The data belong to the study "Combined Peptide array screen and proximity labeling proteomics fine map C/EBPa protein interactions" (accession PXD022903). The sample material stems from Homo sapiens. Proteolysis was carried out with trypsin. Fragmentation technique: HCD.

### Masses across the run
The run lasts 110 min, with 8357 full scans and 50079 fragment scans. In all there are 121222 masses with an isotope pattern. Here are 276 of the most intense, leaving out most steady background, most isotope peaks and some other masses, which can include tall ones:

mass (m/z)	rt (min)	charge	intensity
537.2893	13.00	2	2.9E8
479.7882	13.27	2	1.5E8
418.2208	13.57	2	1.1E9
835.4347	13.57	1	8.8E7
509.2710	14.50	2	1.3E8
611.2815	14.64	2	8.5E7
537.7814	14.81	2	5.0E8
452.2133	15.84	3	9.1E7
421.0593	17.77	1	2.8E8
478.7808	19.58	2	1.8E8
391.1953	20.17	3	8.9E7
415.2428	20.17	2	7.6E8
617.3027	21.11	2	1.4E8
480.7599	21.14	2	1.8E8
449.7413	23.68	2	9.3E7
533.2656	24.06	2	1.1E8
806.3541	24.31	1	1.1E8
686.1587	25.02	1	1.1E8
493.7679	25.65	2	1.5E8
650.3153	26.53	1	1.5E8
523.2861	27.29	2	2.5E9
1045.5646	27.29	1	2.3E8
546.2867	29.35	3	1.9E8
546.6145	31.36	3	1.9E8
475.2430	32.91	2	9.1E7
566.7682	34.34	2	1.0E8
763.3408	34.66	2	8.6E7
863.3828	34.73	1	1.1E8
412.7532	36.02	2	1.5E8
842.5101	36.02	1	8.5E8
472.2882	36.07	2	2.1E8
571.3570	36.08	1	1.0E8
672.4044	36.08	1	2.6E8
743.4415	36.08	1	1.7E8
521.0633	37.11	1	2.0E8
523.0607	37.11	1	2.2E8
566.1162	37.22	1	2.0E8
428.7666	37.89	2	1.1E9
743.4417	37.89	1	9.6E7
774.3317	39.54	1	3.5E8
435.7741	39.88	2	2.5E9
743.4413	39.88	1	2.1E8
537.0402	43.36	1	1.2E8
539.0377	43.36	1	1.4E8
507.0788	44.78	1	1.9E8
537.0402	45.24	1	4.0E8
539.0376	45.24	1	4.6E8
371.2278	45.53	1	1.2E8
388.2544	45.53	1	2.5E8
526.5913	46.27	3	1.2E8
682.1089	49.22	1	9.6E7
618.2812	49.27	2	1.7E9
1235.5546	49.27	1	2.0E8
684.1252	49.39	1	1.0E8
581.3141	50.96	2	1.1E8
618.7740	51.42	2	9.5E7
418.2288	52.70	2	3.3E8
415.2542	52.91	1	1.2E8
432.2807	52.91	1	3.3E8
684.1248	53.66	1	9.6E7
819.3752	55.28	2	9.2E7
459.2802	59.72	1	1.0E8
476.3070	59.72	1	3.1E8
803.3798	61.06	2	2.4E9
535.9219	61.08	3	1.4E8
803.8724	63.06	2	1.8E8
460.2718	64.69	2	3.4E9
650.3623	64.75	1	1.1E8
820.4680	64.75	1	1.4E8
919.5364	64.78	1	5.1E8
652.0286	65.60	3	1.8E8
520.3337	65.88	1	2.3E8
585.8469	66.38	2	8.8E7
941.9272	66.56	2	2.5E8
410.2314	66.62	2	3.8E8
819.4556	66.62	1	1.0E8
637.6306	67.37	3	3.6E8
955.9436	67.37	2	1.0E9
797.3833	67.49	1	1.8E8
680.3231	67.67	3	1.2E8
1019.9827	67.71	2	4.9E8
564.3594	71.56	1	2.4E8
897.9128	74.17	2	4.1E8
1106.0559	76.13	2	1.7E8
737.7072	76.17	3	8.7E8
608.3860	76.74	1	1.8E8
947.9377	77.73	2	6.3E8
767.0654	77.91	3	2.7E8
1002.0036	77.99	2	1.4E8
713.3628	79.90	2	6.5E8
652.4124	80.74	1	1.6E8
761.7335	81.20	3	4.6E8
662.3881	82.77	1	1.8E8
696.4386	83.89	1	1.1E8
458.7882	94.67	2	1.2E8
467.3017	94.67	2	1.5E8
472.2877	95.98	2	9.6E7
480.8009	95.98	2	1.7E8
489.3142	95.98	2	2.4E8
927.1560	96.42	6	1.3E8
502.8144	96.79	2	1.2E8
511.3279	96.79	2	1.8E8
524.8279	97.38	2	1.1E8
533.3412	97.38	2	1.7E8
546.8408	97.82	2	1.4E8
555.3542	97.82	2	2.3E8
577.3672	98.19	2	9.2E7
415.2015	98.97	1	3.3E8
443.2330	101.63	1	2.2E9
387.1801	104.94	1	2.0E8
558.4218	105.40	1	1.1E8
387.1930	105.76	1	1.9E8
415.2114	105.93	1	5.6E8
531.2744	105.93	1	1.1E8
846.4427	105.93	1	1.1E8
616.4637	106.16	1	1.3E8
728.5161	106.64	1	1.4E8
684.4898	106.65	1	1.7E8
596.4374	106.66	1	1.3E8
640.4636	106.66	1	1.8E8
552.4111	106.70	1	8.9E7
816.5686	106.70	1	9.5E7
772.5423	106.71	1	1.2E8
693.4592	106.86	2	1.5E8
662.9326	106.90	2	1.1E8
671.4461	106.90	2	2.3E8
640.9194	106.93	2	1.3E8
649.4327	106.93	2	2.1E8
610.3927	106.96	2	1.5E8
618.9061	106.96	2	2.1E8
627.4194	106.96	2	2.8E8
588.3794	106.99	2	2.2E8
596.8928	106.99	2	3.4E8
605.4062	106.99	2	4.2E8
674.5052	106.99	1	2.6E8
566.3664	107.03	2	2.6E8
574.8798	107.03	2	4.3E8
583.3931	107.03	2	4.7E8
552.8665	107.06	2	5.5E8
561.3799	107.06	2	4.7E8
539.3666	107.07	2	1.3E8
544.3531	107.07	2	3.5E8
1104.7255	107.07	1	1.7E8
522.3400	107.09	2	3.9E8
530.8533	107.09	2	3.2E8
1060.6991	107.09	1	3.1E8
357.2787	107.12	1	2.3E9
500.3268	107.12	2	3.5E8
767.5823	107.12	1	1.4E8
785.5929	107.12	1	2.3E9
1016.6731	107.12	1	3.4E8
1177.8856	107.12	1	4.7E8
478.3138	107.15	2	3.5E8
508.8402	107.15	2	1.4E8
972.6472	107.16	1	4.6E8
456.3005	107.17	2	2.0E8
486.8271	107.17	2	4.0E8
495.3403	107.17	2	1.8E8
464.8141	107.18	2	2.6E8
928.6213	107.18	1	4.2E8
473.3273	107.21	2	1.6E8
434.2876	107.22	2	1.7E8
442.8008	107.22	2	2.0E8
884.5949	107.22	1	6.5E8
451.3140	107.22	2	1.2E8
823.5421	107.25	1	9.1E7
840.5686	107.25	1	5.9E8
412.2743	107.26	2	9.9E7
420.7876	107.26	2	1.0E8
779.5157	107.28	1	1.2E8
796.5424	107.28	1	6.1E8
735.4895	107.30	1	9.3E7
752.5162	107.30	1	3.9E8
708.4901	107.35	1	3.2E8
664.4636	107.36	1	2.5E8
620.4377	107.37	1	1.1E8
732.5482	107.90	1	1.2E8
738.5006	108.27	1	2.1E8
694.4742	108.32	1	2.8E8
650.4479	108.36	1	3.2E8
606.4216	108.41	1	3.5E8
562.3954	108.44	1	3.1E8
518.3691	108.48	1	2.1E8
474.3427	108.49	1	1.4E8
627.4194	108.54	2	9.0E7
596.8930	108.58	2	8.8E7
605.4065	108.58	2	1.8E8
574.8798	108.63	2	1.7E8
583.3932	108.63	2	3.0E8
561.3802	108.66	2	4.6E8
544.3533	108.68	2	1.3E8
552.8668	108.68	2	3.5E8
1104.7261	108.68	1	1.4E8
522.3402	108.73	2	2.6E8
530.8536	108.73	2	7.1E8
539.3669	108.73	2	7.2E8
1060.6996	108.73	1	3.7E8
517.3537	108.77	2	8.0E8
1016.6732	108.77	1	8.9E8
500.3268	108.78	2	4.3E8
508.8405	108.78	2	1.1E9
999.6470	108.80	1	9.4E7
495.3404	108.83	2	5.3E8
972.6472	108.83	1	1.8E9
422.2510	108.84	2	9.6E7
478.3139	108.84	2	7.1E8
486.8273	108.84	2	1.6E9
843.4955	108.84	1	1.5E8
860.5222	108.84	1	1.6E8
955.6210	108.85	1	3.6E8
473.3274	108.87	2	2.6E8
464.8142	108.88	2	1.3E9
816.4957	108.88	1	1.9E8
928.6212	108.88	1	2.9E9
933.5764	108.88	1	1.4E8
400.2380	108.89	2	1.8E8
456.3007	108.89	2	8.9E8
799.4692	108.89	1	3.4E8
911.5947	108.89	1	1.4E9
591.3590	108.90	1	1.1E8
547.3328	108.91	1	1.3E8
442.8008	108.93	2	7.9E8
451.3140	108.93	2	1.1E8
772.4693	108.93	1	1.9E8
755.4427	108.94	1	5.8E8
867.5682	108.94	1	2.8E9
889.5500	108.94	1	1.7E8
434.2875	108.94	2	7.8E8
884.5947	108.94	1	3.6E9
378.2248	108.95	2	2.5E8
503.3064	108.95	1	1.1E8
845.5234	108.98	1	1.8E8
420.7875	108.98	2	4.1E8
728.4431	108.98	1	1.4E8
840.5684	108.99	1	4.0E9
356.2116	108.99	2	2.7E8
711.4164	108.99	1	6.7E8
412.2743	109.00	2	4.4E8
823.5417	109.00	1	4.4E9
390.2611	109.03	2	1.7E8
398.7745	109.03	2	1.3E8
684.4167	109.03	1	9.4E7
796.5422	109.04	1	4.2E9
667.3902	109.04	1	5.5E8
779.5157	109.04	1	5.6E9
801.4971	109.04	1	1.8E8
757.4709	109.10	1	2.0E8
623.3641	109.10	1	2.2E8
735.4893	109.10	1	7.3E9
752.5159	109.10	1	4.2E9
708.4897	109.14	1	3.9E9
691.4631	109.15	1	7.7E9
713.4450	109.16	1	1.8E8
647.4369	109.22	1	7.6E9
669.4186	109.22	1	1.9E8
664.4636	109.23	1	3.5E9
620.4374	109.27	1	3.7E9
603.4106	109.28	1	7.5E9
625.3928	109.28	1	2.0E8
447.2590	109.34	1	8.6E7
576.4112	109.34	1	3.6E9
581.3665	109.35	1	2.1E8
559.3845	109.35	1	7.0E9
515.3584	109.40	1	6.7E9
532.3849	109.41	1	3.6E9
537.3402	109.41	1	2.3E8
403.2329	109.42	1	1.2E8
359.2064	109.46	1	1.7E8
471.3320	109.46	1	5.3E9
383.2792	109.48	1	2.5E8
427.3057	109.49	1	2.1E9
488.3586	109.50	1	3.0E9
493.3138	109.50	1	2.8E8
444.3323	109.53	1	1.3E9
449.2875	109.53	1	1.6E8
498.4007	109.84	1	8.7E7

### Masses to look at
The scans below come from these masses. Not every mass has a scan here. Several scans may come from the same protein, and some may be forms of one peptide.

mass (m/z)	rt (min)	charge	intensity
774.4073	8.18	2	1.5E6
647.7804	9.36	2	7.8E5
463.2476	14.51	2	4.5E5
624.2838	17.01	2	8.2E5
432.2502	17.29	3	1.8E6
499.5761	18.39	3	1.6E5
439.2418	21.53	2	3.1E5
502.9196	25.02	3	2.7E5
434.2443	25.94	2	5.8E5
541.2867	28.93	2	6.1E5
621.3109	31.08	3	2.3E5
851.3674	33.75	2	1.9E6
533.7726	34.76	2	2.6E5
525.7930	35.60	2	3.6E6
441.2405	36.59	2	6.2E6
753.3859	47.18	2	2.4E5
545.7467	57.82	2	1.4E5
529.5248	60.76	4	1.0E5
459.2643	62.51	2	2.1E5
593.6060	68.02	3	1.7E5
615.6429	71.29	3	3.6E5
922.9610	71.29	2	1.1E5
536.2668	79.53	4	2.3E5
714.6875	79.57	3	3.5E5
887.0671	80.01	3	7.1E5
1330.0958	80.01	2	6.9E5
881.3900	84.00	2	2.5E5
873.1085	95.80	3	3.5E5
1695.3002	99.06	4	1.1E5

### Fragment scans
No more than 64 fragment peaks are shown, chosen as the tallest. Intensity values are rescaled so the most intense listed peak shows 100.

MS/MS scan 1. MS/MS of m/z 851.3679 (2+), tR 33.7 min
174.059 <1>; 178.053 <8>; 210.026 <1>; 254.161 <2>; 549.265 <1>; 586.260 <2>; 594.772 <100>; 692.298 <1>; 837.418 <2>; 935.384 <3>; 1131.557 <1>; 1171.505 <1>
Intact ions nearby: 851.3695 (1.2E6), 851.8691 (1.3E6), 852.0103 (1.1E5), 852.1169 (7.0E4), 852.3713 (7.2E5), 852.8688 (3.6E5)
Possible sequences:
#1 [Acetyl]-MQPDPRPSGAGAC[Carbamidomethyl]C[Carbamidomethyl]R, 60%
From: Kelch-like ECH-associated protein 1 (KEAP1, Q14145), if the peptide is right
Fragment assignments: 174.059: b(1)+, 254.161: internal-PR, 586.260: y(11)-NH3++, 594.772: y(11)++, 692.298: y(13)-NH3++, 935.384: y(9)+, 1171.505: y(11)-NH3+

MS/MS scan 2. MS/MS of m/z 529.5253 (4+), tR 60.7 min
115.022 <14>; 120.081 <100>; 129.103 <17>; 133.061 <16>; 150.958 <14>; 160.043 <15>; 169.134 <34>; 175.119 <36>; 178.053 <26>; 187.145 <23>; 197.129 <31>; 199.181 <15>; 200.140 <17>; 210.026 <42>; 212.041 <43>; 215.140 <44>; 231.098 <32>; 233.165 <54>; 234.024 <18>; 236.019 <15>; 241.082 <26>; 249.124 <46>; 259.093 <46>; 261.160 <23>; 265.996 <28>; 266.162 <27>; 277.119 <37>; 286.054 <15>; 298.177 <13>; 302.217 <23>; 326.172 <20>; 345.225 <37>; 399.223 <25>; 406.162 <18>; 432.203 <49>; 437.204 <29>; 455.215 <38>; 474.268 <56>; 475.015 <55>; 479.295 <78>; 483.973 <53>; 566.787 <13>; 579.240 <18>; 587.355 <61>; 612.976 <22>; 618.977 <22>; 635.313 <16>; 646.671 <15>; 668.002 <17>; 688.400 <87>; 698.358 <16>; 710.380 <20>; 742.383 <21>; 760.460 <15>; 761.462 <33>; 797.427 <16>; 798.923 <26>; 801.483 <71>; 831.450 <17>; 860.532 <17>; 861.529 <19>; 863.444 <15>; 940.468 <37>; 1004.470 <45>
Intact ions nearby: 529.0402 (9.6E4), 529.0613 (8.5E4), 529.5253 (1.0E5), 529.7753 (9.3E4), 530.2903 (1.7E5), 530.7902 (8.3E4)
Possible sequences:
#1 IFEELTLHKPTQVM[Oxidation]PC[Carbamidomethyl]R, 99%
From: Kelch-like ECH-associated protein 1 (KEAP1, Q14145)
Fragment assignments: 120.081: F immonium, 175.119: y(1)+, 233.165: a(2)+, 261.160: b(2)+, 406.162: internal-FEE, 432.203: y(3)+, 566.787: y(9)++, 579.240: y(4)+, 618.977: y(15)+++, 635.313: y(10)++, 668.002: y(16)+++, 710.380: b(12)-H2O++, 742.383: y(12)++, 798.923: y(13)++, 831.450: y(14)-CH4SO++, 863.444: y(14)++, 940.468: y(8)-CH4SO+, 1004.470: y(8)+

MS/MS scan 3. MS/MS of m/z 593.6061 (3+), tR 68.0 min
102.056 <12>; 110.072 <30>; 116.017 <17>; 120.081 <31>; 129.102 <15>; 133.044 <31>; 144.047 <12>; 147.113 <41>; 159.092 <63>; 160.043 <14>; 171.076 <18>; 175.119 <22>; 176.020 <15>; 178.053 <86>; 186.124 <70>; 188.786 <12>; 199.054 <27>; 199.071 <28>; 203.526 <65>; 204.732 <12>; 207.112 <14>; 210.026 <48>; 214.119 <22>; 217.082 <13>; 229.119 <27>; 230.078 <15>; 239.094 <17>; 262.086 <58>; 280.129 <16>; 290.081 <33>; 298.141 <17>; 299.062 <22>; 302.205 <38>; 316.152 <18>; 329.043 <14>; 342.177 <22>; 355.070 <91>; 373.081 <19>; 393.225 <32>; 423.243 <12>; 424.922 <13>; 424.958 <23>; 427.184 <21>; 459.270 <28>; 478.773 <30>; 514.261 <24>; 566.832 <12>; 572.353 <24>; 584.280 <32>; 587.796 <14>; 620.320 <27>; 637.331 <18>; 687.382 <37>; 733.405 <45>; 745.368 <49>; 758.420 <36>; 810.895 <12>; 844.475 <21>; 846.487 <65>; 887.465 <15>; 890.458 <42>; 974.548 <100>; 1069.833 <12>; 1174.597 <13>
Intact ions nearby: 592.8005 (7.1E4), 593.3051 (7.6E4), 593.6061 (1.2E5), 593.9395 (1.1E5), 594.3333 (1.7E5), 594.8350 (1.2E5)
Possible sequences:
#1 C[Carbamidomethyl]ESEVFHAC[Carbamidomethyl]INWVK, 90%
From: Kelch-like ECH-associated protein 1 (KEAP1, Q14145)
Fragment assignments: 102.056: E immonium, 110.072: H immonium, 120.081: F immonium, 129.102: y(1)-H2O+, 133.044: a(1)+, 147.113: y(1)+, 159.092: W immonium, 262.086: a(2)+, 290.081: b(2)+, 298.141: internal-SEV-H2O, 316.152: internal-SEV, 514.261: y(8)++, 587.796: y(9)++, 637.331: y(10)++, 745.368: y(12)++, 890.458: y(7)+
Probable co-eluting peptide: NVQILNMVTR (2+), giving 175.119: y(1)+, 214.119: b(2)+, 342.177: b(3)+, 620.320: y(5)+, 733.405: y(6)+, 846.487: y(7)+, 974.548: y(8)+

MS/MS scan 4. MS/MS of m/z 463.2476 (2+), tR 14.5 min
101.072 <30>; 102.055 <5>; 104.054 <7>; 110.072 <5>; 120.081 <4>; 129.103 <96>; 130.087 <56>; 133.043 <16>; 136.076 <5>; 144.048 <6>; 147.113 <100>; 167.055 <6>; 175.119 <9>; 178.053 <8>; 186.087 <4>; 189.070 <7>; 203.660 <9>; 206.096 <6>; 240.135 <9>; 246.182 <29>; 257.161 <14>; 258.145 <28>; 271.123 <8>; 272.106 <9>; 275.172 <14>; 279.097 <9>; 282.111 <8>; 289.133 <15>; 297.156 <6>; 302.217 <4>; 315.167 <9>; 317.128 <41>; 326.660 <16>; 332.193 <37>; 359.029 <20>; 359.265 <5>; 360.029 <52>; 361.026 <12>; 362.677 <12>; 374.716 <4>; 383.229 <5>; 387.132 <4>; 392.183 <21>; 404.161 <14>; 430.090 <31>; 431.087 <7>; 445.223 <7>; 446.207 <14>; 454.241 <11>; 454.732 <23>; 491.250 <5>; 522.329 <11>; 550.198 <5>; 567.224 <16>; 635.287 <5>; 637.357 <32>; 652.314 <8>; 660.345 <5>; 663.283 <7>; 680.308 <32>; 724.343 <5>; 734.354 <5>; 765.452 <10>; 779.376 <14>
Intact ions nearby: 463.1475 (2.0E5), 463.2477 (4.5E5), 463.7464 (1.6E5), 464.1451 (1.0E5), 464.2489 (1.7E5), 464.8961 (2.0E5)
Possible sequences:
#1 C[Carbamidomethyl]KDYLVK, 90%
From: Kelch-like ECH-associated protein 1 (KEAP1, Q14145)
Fragment assignments: 129.103: y(1)-H2O+, 130.087: y(1)-NH3+, 133.043: a(1)+, 136.076: Y immonium, 147.113: y(1)+, 246.182: y(2)+, 271.123: b(2)-H2O+, 272.106: b(2)-NH3+, 279.097: internal-DY, 289.133: b(2)+, 359.265: y(3)+, 374.716: y(6)-NH3++, 383.229: y(6)++, 387.132: b(3)-NH3+, 392.183: internal-DYL, 404.161: b(3)+, 454.241: precursor-H2O++, 454.732: precursor-NH3++, 491.250: internal-DYLV, 522.329: y(4)+, 550.198: b(4)-NH3+, 567.224: b(4)+, 637.357: y(5)+, 652.314: a(5)+, 663.283: b(5)-NH3+, 680.308: b(5)+, 765.452: y(6)+, 779.376: b(6)+

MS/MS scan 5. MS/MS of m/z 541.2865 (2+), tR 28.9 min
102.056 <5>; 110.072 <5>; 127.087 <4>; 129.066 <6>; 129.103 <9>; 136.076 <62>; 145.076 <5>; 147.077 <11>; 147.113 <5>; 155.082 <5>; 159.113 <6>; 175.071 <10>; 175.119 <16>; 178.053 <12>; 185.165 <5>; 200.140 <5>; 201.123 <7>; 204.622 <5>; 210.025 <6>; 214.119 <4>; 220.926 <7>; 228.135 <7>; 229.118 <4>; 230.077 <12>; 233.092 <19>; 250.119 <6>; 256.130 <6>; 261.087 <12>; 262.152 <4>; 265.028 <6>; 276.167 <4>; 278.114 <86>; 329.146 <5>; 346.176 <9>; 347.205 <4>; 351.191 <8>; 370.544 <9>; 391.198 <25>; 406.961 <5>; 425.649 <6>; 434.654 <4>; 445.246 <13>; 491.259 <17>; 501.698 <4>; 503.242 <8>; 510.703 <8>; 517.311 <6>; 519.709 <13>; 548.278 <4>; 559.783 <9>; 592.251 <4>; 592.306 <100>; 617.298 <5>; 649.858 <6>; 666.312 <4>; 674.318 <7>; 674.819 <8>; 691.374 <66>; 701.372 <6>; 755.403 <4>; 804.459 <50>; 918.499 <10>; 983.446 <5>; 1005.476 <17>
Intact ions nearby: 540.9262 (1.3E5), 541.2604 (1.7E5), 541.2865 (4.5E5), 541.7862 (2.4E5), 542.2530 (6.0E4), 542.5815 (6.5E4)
Possible sequences: no peptide assigned

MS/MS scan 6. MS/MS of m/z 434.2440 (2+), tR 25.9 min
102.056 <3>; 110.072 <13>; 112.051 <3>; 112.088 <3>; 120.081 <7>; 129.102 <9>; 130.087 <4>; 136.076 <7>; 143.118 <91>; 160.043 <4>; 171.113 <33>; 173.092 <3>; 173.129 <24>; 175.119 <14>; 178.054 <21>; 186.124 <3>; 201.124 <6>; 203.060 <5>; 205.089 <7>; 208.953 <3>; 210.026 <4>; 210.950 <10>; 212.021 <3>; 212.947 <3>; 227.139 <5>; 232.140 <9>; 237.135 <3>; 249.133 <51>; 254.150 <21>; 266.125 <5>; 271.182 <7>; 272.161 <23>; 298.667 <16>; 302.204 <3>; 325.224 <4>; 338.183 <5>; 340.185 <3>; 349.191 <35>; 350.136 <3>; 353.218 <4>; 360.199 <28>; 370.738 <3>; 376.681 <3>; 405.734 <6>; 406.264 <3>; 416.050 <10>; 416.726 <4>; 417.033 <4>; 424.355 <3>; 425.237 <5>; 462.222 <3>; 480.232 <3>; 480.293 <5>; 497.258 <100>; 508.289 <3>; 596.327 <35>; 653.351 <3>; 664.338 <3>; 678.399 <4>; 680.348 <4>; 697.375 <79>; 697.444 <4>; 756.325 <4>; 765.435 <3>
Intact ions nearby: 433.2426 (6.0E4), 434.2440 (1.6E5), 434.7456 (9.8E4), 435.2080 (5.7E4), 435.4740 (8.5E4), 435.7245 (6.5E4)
Possible sequences:
#1 GITVHQGR, 99%
From: Kelch-like ECH-associated protein 1 (KEAP1, Q14145)
Fragment assignments: 110.072: H immonium, 112.088: R-NH3 immonium, 143.118: a(2)+, 171.113: b(2)+, 173.129: internal-TV-CO, 175.119: y(1)+, 201.124: internal-TV, 232.140: y(2)+, 237.135: internal-VH, 249.133: y(4)++, 254.150: b(3)-H2O+, 266.125: internal-HQ, 272.161: b(3)+, 298.667: y(5)++, 338.183: b(7)-H2O++, 340.185: y(6)-H2O++, 349.191: y(6)++, 353.218: b(4)-H2O+, 360.199: y(3)+, 405.734: y(7)++, 425.237: precursor-H2O++, 480.232: y(4)-NH3+, 480.293: a(5)+, 497.258: y(4)+, 508.289: b(5)+, 596.327: y(5)+, 680.348: y(6)-NH3+, 697.375: y(6)+

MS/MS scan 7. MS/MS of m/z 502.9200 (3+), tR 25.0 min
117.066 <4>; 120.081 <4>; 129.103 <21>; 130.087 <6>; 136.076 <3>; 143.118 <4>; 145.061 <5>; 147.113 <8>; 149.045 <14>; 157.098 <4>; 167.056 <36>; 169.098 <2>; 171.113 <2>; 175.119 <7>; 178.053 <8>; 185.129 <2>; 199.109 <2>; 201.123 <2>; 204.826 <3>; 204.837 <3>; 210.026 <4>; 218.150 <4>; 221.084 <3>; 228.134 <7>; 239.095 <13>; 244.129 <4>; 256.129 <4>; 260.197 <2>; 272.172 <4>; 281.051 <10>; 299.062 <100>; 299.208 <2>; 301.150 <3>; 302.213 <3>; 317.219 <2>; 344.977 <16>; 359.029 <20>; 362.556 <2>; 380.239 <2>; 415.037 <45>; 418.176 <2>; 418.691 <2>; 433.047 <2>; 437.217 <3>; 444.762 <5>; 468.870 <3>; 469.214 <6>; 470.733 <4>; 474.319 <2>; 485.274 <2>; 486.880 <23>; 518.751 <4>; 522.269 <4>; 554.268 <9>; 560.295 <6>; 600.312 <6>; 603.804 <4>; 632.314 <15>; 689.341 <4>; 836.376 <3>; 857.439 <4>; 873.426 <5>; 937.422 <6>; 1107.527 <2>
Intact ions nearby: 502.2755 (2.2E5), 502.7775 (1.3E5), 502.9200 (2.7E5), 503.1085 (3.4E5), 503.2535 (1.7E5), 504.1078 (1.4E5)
Possible sequences:
#1 SGVGVAVTM[Oxidation]EPC[Carbamidomethyl]RK, 99%
From: Kelch-like ECH-associated protein 1 (KEAP1, Q14145)
Fragment assignments: 117.066: a(2)+, 129.103: y(1)-H2O+, 130.087: y(1)-NH3+, 145.061: b(2)+, 147.113: y(1)+, 244.129: b(3)+, 301.150: b(4)+, 418.691: y(6)++, 437.217: y(7)-CH4SO++, 469.214: y(7)++, 518.751: y(8)++, 522.269: y(9)-CH4SO++, 554.268: y(9)++, 560.295: y(4)+, 600.312: y(11)-CH4SO++, 603.804: y(10)++, 632.314: y(11)++, 689.341: y(5)+, 836.376: y(6)+, 873.426: y(7)-CH4SO+, 937.422: y(7)+, 1107.527: y(9)+

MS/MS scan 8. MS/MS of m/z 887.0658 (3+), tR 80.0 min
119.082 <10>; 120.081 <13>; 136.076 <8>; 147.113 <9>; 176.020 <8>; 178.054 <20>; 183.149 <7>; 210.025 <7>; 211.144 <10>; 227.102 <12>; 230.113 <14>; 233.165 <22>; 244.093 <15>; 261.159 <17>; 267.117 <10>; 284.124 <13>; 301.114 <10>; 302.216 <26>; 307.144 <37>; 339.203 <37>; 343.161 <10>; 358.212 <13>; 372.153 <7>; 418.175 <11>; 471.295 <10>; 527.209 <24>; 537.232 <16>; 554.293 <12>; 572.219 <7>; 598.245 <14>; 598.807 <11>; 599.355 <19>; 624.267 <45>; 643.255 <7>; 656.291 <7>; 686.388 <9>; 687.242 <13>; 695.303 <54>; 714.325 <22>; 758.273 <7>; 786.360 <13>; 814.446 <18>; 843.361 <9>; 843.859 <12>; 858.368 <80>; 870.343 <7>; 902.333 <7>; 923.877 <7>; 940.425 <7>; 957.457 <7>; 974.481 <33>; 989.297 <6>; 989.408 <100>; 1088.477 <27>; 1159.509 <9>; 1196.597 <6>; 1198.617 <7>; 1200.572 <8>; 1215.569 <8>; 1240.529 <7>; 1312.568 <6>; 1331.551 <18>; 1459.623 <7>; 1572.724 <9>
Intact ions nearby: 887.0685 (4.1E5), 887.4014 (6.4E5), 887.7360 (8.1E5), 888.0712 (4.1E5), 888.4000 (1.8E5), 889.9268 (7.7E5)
Possible sequences:
#1 FLPLQSQC[Carbamidomethyl]PEGAGDAVMYASTEC[Carbamidomethyl]K, 99%
From: Kelch-like ECH-associated protein 1 (KEAP1, Q14145)
Fragment assignments: 120.081: F immonium, 136.076: Y immonium, 147.113: y(1)+, 183.149: internal-LP-CO, 211.144: internal-LP, 227.102: internal-PE, 233.165: a(2)+, 244.093: internal-AGD, 261.159: b(2)+, 284.124: internal-PEG, 301.114: internal-GAGD, 307.144: y(2)+, 339.203: internal-PLQ, 343.161: internal-GDAV, 358.212: b(3)+, 418.175: y(3)-H2O+, 471.295: b(4)+, 527.209: internal-PEGAGD, 537.232: y(4)+, 554.293: internal-PLQSQ, 599.355: b(5)+, 624.267: y(5)+, 686.388: b(6)+, 695.303: y(6)+, 714.325: internal-PLQSQC[Carbamidomethyl], 814.446: b(7)+, 843.361: y(16)++, 843.859: y(16)++ isotope, 858.368: y(7)+, 957.457: b(8)-NH3+, 974.481: b(8)+, 989.408: y(8)+, 1088.477: y(9)+, 1159.509: y(10)+, 1200.572: b(10)+, 1331.551: y(12)+, 1459.623: y(14)+

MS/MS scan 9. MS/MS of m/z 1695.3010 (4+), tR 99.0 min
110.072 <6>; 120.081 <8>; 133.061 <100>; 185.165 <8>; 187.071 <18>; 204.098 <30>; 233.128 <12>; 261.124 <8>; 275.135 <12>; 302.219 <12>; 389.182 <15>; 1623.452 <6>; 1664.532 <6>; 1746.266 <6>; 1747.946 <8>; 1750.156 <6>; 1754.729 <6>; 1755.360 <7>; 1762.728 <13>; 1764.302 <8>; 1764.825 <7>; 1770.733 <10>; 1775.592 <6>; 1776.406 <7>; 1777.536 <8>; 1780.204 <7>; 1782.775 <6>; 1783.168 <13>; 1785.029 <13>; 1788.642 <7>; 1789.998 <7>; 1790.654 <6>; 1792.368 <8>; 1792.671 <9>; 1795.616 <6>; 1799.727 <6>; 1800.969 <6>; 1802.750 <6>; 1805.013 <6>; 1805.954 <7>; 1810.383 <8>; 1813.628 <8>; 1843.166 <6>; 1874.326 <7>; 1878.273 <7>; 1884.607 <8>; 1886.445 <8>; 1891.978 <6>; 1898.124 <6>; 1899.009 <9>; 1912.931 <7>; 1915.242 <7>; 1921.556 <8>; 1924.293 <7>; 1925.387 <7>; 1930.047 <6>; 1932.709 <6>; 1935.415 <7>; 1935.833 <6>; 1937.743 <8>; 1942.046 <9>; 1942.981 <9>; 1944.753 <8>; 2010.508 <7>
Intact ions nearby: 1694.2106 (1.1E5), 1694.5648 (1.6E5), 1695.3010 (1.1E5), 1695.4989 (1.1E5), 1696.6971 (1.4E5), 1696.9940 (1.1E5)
Possible sequences: unassigned

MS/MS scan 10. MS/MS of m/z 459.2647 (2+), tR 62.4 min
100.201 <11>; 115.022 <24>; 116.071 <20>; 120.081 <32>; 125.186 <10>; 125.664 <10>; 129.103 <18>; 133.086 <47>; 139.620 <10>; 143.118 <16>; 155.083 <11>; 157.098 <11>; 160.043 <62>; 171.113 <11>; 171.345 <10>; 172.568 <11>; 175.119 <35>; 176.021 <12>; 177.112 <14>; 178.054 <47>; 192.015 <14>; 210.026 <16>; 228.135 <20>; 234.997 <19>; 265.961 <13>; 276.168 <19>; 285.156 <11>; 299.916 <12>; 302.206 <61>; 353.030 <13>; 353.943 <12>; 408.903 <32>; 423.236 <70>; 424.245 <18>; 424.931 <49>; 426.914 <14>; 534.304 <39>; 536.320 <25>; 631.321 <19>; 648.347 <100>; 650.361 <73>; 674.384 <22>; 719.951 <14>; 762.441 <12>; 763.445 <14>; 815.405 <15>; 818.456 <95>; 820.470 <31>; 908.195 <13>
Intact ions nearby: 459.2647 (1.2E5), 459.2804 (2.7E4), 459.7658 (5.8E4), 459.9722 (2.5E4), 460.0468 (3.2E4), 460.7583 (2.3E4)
Possible sequences: none found

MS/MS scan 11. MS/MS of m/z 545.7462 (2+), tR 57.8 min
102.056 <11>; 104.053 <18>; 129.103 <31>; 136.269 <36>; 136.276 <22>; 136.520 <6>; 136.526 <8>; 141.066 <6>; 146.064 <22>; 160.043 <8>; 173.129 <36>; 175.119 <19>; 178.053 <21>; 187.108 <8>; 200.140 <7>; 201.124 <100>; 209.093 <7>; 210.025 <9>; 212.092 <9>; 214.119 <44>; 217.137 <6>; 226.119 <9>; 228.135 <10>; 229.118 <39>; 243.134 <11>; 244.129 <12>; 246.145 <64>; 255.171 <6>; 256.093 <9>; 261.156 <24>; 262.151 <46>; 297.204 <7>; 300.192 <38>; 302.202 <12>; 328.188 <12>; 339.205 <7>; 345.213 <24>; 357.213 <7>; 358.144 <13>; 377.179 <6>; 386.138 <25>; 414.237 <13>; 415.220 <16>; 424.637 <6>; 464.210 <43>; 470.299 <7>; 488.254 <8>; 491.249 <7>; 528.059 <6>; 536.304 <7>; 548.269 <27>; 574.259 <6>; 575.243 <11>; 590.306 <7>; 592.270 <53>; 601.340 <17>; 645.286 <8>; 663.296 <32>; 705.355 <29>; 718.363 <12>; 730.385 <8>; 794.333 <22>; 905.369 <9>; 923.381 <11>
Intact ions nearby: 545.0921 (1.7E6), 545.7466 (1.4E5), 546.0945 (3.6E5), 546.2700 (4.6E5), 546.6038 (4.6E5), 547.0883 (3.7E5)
Possible sequences:
#1 C[Pyro-carbamidomethyl]EILQSDSR, 70%
From: Kelch-like ECH-associated protein 1 (KEAP1, Q14145), if the peptide is right
Fragment assignments: 102.056: E immonium, 175.119: y(1)+, 262.151: y(2)+, 358.144: a(3)+, 377.179: y(3)+, 386.138: b(3)+, 464.210: y(4)+, 574.259: y(5)-H2O+, 575.243: y(5)-NH3+, 592.270: y(5)+, 705.355: y(6)+

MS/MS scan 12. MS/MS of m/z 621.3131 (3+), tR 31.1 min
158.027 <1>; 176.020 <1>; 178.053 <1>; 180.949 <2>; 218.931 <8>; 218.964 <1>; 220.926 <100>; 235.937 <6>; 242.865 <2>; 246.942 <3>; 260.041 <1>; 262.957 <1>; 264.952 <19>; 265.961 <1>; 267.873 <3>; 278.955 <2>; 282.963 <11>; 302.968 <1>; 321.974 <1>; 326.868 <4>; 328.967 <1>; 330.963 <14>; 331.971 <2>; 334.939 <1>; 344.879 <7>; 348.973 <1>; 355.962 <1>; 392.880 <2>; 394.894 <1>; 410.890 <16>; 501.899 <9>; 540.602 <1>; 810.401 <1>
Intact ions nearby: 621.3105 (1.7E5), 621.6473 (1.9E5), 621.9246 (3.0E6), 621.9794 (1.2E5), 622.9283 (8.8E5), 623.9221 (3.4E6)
Possible sequences:
#1 [Acetyl]-SLPSGHTTGHTDQVVQR, 60%
From: Nuclear RNA export factor 3 (NXF3, Q9H4D5), if the peptide is right
Fragment assignments: 540.602: y(15)+++, 810.401: y(15)++

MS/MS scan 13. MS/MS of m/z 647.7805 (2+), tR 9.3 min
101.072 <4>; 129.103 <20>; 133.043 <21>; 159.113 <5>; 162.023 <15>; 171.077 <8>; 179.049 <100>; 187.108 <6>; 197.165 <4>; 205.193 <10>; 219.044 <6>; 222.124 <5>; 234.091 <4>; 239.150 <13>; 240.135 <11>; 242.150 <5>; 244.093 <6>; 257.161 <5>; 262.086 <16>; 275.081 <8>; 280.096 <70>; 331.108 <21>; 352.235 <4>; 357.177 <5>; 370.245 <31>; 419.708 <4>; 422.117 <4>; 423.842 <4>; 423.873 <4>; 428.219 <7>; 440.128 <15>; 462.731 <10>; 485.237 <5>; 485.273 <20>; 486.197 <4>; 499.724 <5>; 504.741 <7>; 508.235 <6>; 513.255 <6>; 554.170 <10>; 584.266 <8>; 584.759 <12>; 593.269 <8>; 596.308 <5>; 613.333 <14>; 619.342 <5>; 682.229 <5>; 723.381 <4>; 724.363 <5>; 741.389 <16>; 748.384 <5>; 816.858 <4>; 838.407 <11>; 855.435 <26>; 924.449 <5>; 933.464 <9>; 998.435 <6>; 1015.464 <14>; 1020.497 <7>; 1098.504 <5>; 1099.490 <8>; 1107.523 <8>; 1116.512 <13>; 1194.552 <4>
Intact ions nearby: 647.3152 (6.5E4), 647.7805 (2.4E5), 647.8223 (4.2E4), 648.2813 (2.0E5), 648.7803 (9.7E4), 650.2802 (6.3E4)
Possible sequences:
#1 KQIDQQNC[Carbamidomethyl]TC[Carbamidomethyl], 99%
From: Kelch-like ECH-associated protein 1 (KEAP1, Q14145)
Fragment assignments: 101.072: Q immonium, 133.043: C(cam) immonium, 179.049: y(1)+, 239.150: b(2)-H2O+, 240.135: b(2)-NH3+, 242.150: internal-QI, 244.093: internal-DQ, 257.161: b(2)+, 262.086: y(2)-H2O+, 275.081: internal-NC[Carbamidomethyl], 280.096: y(2)+, 352.235: b(3)-H2O+, 357.177: internal-QID, 370.245: b(3)+, 419.708: b(7)-NH3++, 422.117: y(3)-H2O+, 428.219: b(7)++, 440.128: y(3)+, 485.237: internal-QIDQ, 485.273: b(4)+, 486.197: internal-DQQN, 499.724: b(8)-NH3++, 508.235: b(8)++, 554.170: y(4)+, 596.308: b(5)-NH3+, 613.333: b(5)+, 682.229: y(5)+, 723.381: b(6)-H2O+, 724.363: b(6)-NH3+, 741.389: b(6)+, 838.407: b(7)-NH3+, 855.435: b(7)+, 998.435: b(8)-NH3+, 1015.464: b(8)+, 1098.504: b(9)-H2O+, 1099.490: b(9)-NH3+, 1116.512: b(9)+

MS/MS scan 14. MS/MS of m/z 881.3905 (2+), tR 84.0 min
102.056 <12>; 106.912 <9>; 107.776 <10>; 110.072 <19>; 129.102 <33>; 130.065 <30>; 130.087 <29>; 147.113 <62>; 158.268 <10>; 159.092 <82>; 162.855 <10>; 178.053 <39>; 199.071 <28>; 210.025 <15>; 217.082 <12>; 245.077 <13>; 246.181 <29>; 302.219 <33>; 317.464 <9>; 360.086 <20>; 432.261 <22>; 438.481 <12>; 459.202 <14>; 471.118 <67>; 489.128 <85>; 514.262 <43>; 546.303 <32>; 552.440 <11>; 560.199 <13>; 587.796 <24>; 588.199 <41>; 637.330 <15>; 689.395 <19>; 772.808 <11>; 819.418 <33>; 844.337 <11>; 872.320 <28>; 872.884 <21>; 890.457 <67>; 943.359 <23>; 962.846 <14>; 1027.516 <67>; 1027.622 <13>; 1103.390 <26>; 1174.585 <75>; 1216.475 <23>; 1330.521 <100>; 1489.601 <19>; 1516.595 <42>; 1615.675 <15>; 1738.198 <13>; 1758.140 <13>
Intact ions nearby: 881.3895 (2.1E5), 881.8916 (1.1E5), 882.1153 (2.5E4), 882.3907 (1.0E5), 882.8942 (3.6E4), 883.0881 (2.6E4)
Compared with scan 3, the neutral mass is about 17.03 Da lighter. The peaks in common include scan 3's y(1)+, y(7)+, y(8)++, y(9)++ and y(10)++.
Possible sequences:
#1 C[Pyro-carbamidomethyl]ESEVFHAC[Carbamidomethyl]INWVK, 70%
From: Kelch-like ECH-associated protein 1 (KEAP1, Q14145), if the peptide is right
Fragment assignments: 102.056: E immonium, 110.072: H immonium, 129.102: y(1)-H2O+, 130.087: y(1)-NH3+, 147.113: y(1)+, 159.092: W immonium, 199.071: internal-ES-H2O, 217.082: internal-ES, 246.181: y(2)+, 360.086: b(3)+, 432.261: y(3)+, 459.202: internal-AC[Carbamidomethyl]IN, 471.118: b(4)-H2O+, 489.128: b(4)+, 514.262: y(8)++, 546.303: y(4)+, 560.199: a(5)+, 587.796: y(9)++, 588.199: b(5)+, 637.330: y(10)++, 819.418: y(6)+, 872.320: b(7)+, 872.884: precursor-NH3++, 890.457: y(7)+, 943.359: b(8)+, 1027.516: y(8)+, 1103.390: b(9)+, 1174.585: y(9)+, 1216.475: b(10)+, 1330.521: b(11)+, 1516.595: b(12)+, 1615.675: b(13)+

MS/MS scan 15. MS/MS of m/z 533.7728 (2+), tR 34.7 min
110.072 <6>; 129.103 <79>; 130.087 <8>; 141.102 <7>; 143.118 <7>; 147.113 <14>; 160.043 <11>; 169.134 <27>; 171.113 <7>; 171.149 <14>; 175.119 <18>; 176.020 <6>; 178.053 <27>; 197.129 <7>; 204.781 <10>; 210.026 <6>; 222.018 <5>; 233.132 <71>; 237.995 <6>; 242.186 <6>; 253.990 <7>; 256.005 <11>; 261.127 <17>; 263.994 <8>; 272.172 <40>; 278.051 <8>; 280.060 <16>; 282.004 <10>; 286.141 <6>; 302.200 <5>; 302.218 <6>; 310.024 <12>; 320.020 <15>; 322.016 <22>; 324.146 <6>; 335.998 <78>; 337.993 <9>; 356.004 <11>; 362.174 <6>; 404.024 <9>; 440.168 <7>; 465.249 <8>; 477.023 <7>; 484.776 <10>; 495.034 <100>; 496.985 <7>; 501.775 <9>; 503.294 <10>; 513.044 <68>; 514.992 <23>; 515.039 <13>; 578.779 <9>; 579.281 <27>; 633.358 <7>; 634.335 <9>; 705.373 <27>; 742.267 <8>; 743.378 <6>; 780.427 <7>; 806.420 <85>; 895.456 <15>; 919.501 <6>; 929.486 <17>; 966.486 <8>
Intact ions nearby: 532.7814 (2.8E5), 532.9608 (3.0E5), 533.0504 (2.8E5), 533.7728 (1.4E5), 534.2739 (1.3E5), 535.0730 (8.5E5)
Possible sequences:
#1 M[Oxidation]ITAMNTIR, 99%
From: Kelch-like ECH-associated protein 1 (KEAP1, Q14145)
Fragment assignments: 175.119: y(1)+, 197.129: b(2)-CH4SO+, 233.132: a(2)+, 261.127: b(2)+, 362.174: b(3)+, 501.775: precursor-CH4SO++, 503.294: y(4)+, 634.335: y(5)+, 705.373: y(6)+, 806.420: y(7)+, 919.501: y(8)+

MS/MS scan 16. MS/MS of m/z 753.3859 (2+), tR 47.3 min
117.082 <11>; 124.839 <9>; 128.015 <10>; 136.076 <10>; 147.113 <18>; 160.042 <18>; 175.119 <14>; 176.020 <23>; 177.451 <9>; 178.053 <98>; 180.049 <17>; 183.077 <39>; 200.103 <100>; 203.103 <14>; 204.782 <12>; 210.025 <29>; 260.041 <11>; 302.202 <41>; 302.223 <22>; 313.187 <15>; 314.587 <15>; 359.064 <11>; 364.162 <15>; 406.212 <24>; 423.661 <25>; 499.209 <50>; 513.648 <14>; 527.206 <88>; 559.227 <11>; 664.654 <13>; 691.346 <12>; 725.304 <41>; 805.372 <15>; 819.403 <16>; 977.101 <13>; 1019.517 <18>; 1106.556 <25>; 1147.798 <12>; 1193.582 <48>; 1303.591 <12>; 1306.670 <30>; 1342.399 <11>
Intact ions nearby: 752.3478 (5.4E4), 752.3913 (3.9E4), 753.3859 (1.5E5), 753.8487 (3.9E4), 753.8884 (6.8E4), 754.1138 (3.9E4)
Possible sequences:
#1 AQLSSSLQEGVMQK, 99%
From: Histone-lysine N-methyltransferase NSD2 (NSD2, O96028)
Fragment assignments: 147.113: y(1)+, 183.077: b(2)-NH3+, 200.103: b(2)+, 313.187: b(3)+, 406.212: y(3)+, 691.346: y(6)+, 819.403: y(7)+, 1019.517: y(9)+, 1106.556: y(10)+, 1193.582: y(11)+, 1306.670: y(12)+

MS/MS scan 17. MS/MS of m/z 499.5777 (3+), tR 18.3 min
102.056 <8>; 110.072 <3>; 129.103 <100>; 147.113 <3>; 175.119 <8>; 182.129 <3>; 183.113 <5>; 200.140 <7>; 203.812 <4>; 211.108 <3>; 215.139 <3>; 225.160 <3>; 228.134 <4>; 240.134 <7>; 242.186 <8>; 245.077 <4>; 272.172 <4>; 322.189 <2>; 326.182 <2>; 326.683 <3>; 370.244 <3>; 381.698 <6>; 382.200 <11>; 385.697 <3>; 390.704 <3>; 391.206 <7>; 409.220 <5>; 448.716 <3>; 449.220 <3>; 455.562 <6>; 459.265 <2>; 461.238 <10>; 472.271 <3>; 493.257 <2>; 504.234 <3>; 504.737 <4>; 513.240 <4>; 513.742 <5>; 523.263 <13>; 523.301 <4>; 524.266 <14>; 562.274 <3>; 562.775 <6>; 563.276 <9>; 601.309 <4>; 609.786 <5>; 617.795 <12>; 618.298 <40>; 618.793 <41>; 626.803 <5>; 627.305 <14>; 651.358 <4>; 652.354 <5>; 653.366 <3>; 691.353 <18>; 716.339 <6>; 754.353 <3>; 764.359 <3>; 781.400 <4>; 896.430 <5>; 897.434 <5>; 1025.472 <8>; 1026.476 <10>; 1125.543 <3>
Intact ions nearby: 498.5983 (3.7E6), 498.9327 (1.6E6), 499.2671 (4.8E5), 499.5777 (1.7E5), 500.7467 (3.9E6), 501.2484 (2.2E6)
Possible sequences:
#1 RLMAEDEEGYRK, 90%
From: SWI/SNF-related matrix-associated actin-dependent regulator of chromatin subfamily A member 4 (SMARCA4, P51532) (or a close relative)
Fragment assignments: 102.056: E immonium, 129.103: y(1)-H2O+, 147.113: y(1)+, 448.716: y(7)++, 472.271: b(4)+, 504.234: y(8)-H2O++, 513.240: y(8)++, 523.301: y(4)+, 601.309: b(5)+, 652.354: y(5)+, 716.339: b(6)+, 764.359: y(6)-NH3+, 1025.472: y(8)+

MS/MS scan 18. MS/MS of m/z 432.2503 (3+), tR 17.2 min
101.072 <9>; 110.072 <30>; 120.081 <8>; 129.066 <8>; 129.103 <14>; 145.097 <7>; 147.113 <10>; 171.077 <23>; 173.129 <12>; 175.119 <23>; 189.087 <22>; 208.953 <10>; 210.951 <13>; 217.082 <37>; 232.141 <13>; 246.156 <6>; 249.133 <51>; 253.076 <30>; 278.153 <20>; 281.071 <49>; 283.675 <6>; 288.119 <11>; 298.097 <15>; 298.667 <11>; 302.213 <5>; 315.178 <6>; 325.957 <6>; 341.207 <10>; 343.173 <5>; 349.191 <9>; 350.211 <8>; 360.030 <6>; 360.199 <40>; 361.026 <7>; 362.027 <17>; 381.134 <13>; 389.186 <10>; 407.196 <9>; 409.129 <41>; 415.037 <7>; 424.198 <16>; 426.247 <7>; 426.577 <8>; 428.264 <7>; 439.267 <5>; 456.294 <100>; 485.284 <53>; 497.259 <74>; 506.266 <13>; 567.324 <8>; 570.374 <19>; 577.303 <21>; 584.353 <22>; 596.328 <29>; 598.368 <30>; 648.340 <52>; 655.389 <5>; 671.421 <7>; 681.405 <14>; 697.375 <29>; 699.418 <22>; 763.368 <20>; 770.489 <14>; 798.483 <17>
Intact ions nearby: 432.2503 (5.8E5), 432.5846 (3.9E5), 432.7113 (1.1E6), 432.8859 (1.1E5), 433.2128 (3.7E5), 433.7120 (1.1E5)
Relative to scan 6, the neutral mass is about 427.26 Da heavier. Shared peaks include that scan's y(2)+, y(3)+, y(4)+, y(4)++, y(5)+, y(5)++, y(6)+ and y(6)++. Moved by the same mass: that scan's b(2)+ to 598.368 (b(6)+ here), b(3)+ to 699.418 (b(7)+ here).
Possible sequences:
#1 RSALGITVHQGR, 99%
From: Kelch-like ECH-associated protein 1 (KEAP1, Q14145)
Fragment assignments: 101.072: Q immonium, 110.072: H immonium, 175.119: y(1)+, 232.141: y(2)+, 249.133: y(4)++, 298.667: y(5)++, 315.178: b(3)+, 341.207: b(7)-H2O++, 343.173: y(3)-NH3+, 349.191: y(6)++, 350.211: b(7)++, 360.199: y(3)+, 426.247: precursor-H2O+++, 426.577: precursor-NH3+++, 428.264: b(4)+, 485.284: b(5)+, 497.259: y(4)+, 570.374: a(6)+, 596.328: y(5)+, 598.368: b(6)+, 671.421: a(7)+, 681.405: b(7)-H2O+, 697.375: y(6)+, 699.418: b(7)+, 770.489: a(8)+, 798.483: b(8)+

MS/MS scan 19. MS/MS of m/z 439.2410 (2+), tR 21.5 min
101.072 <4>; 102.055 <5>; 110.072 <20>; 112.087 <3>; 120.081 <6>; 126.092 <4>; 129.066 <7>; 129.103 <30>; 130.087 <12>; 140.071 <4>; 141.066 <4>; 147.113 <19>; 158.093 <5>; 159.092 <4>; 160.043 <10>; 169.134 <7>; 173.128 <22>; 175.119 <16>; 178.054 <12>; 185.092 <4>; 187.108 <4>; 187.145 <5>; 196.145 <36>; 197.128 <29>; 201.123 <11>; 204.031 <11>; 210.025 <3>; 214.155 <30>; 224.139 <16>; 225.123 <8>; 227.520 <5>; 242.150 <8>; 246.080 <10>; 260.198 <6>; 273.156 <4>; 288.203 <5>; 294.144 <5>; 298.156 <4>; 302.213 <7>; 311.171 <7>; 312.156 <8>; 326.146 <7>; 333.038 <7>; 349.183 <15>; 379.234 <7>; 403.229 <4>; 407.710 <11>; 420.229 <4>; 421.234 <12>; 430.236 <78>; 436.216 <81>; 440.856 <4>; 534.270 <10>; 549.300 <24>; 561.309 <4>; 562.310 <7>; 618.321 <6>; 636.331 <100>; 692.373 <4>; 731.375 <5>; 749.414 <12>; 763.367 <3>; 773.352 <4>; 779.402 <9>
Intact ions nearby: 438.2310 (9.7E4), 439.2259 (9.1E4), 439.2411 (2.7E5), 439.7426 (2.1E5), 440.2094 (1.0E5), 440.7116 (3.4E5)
Possible sequences:
#1 QLSLSSSR, 99%
From: LIM domain-containing protein 1 (LIMD1, Q9UGP4)
Fragment assignments: 101.072: a(1)+, 112.087: R-NH3 immonium, 158.093: y(1)-NH3+, 173.128: internal-LS-CO, 175.119: y(1)+, 201.123: internal-LS, 214.155: a(2)+, 224.139: b(2)-H2O+, 225.123: b(2)-NH3+, 242.150: b(2)+, 311.171: b(3)-H2O+, 312.156: b(3)-NH3+, 349.183: y(3)+, 430.236: precursor-H2O++, 436.216: y(4)+, 549.300: y(5)+, 618.321: y(6)-H2O+, 636.331: y(6)+, 749.414: y(7)+

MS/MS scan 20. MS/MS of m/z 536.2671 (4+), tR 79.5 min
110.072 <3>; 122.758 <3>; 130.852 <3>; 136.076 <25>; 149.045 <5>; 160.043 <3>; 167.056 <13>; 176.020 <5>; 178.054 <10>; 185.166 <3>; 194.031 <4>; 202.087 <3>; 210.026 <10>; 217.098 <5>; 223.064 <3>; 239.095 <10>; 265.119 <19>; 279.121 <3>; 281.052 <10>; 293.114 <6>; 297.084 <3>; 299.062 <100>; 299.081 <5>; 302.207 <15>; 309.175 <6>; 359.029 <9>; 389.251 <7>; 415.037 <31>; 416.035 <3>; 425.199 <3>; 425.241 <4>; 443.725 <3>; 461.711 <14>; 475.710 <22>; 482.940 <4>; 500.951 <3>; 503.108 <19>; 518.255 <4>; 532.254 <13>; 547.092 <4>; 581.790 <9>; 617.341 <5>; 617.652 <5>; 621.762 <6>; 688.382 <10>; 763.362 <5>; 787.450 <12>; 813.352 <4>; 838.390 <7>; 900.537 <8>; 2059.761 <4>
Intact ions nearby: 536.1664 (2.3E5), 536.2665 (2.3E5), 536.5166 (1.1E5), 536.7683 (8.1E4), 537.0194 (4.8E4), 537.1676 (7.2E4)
Possible sequences:
#1 YEPERDEWHLVAPMLTR, 90%
From: Kelch-like ECH-associated protein 1 (KEAP1, Q14145)
Fragment assignments: 110.072: H immonium, 136.076: Y immonium, 265.119: a(2)+, 293.114: b(2)+, 309.175: y(5)++, 389.251: y(3)+, 617.341: y(5)+, 621.762: b(9)++, 688.382: y(6)+, 763.362: b(12)++, 787.450: y(7)+, 813.352: internal-PERDEW, 900.537: y(8)+

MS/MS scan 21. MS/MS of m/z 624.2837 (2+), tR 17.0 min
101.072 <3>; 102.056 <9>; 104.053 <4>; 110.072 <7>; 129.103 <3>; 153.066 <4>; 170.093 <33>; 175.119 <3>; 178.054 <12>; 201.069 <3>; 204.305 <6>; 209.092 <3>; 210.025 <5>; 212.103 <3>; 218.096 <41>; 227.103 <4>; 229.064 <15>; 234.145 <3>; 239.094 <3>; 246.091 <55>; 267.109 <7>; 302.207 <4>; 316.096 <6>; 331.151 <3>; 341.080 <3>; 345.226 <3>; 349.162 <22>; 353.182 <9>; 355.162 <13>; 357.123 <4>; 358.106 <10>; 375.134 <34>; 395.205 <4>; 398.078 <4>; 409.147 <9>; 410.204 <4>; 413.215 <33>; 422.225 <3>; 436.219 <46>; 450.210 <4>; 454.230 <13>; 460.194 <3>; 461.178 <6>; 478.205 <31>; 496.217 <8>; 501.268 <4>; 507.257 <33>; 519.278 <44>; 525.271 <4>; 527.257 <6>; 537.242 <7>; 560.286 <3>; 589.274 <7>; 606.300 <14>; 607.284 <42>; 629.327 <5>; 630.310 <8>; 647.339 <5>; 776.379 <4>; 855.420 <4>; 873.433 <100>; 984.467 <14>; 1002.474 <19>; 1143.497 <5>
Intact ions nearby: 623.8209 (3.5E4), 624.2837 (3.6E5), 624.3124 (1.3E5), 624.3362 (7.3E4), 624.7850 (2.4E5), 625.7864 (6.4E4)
Possible sequences:
#1 NMEPEQPSTSK, 99%
From: Cell death regulator Aven (AVEN, Q9NQS1)
Fragment assignments: 101.072: Q immonium, 102.056: E immonium, 104.053: M immonium, 129.103: y(1)-H2O+, 209.092: internal-EP-H2O, 218.096: a(2)+, 227.103: internal-EP, 229.064: b(2)-NH3+, 234.145: y(2)+, 246.091: b(2)+, 355.162: internal-PEQ, 357.123: b(3)-H2O+, 358.106: b(3)-NH3+, 375.134: b(3)+, 422.225: y(4)+, 501.268: y(5)-H2O+, 519.278: y(5)+, 629.327: y(6)-H2O+, 630.310: y(6)-NH3+, 647.339: y(6)+, 776.379: y(7)+, 855.420: y(8)-H2O+, 873.433: y(8)+, 984.467: y(9)-H2O+, 1002.474: y(9)+

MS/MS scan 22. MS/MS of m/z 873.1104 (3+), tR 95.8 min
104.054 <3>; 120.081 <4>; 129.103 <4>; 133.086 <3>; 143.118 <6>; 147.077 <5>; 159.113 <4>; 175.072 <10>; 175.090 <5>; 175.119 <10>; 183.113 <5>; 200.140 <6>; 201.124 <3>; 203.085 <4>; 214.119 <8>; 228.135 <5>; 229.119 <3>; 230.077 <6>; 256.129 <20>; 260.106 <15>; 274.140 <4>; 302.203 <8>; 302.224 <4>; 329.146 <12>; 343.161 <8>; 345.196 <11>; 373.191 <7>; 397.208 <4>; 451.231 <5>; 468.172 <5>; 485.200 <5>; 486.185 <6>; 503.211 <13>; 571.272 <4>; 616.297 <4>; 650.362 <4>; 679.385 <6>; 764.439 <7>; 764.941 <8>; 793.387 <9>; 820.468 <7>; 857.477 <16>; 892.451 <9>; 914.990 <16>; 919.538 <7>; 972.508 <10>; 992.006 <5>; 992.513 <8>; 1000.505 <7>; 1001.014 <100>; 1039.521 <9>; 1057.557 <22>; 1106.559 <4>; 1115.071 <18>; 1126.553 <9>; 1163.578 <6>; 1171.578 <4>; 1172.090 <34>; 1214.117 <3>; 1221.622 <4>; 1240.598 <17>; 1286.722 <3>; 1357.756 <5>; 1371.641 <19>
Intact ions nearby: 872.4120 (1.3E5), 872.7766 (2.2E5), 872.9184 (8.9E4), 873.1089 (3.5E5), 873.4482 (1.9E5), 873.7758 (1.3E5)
Possible sequences: no reliable match

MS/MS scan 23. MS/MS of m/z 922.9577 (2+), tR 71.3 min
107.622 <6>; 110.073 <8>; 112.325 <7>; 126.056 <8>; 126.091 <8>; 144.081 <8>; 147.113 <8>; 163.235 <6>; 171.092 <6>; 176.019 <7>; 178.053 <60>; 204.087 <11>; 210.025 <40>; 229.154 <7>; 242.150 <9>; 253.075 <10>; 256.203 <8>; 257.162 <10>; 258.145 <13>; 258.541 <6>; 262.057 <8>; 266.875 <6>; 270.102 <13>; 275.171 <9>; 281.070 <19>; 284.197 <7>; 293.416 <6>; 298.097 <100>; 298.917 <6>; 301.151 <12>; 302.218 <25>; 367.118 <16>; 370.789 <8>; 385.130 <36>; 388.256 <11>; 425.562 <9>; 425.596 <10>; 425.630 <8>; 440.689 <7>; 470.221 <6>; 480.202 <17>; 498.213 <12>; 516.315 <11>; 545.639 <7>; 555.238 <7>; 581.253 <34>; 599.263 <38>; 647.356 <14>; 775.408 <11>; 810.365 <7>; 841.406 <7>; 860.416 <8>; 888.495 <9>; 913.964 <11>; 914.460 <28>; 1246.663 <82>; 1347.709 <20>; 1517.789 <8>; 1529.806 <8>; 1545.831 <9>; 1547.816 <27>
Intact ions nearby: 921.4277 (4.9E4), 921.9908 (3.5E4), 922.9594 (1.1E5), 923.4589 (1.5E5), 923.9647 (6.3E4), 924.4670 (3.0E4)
Possible sequences:
#1 C[Carbamidomethyl]HSLTPNFLQMQLQK, 90%
From: Kelch-like ECH-associated protein 1 (KEAP1, Q14145)
Fragment assignments: 110.073: H immonium, 147.113: y(1)+, 242.150: internal-LQ, 257.162: y(2)-H2O+, 258.145: y(2)-NH3+, 270.102: a(2)+, 275.171: y(2)+, 298.097: b(2)+, 367.118: b(3)-H2O+, 385.130: b(3)+, 388.256: y(3)+, 470.221: a(4)+, 480.202: b(4)-H2O+, 498.213: b(4)+, 516.315: y(4)+, 581.253: b(5)-H2O+, 599.263: b(5)+, 647.356: y(5)+, 775.408: y(6)+, 888.495: y(7)+, 913.964: precursor-H2O++, 1246.663: y(10)+, 1347.709: y(11)+, 1529.806: y(13)-H2O+, 1547.816: y(13)+

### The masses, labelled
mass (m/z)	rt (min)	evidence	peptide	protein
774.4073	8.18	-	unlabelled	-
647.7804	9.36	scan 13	KQIDQQNC[Carbamidomethyl]TC[Carbamidomethyl]	KEAP1
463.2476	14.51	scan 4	C[Carbamidomethyl]KDYLVK	KEAP1
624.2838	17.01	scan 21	NMEPEQPSTSK	AVEN
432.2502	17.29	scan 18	RSALGITVHQGR	KEAP1
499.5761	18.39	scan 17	RLMAEDEEGYRK	SMARCA4 (or a close relative)
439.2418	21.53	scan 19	QLSLSSSR	LIMD1
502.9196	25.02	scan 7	SGVGVAVTM[Oxidation]EPC[Carbamidomethyl]RK	KEAP1
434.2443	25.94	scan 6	GITVHQGR	KEAP1
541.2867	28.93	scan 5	unlabelled	-
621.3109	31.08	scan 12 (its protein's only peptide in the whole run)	[Acetyl]-SLPSGHTTGHTDQVVQR (uncertain)	NXF3, if the peptide is right (rests on one peptide)
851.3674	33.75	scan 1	[Acetyl]-MQPDPRPSGAGAC[Carbamidomethyl]C[Carbamidomethyl]R (uncertain)	KEAP1, if the peptide is right
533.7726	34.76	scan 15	M[Oxidation]ITAMNTIR	KEAP1
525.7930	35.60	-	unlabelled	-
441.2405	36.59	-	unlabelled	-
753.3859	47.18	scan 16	AQLSSSLQEGVMQK	NSD2
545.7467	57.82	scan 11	C[Pyro-carbamidomethyl]EILQSDSR (uncertain)	KEAP1, if the peptide is right
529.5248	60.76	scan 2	IFEELTLHKPTQVM[Oxidation]PC[Carbamidomethyl]R	KEAP1
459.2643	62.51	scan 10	unlabelled	-
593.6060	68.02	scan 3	C[Carbamidomethyl]ESEVFHAC[Carbamidomethyl]INWVK	KEAP1
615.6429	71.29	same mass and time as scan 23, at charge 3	C[Carbamidomethyl]HSLTPNFLQMQLQK	KEAP1
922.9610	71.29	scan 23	C[Carbamidomethyl]HSLTPNFLQMQLQK	KEAP1
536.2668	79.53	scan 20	YEPERDEWHLVAPMLTR	KEAP1
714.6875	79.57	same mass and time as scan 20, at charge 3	YEPERDEWHLVAPMLTR	KEAP1
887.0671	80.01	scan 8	FLPLQSQC[Carbamidomethyl]PEGAGDAVMYASTEC[Carbamidomethyl]K	KEAP1
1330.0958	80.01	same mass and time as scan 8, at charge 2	FLPLQSQC[Carbamidomethyl]PEGAGDAVMYASTEC[Carbamidomethyl]K	KEAP1
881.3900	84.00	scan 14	C[Pyro-carbamidomethyl]ESEVFHAC[Carbamidomethyl]INWVK (uncertain)	KEAP1, if the peptide is right
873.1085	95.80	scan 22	unlabelled	-
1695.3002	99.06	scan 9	unlabelled	-

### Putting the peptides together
- Scans 2, 3, 4, 6, 7, 8, 13, 15, 18, 20 and 23: 11 peptides of Kelch-like ECH-associated protein 1 (KEAP1, Q14145). These scans cover residues 16-39, 241-254, 273-287, 297-320, 443-459, 499-507, 554-565 and 602-624 of its 624 residues. Scans 1, 11 and 14 may belong here too.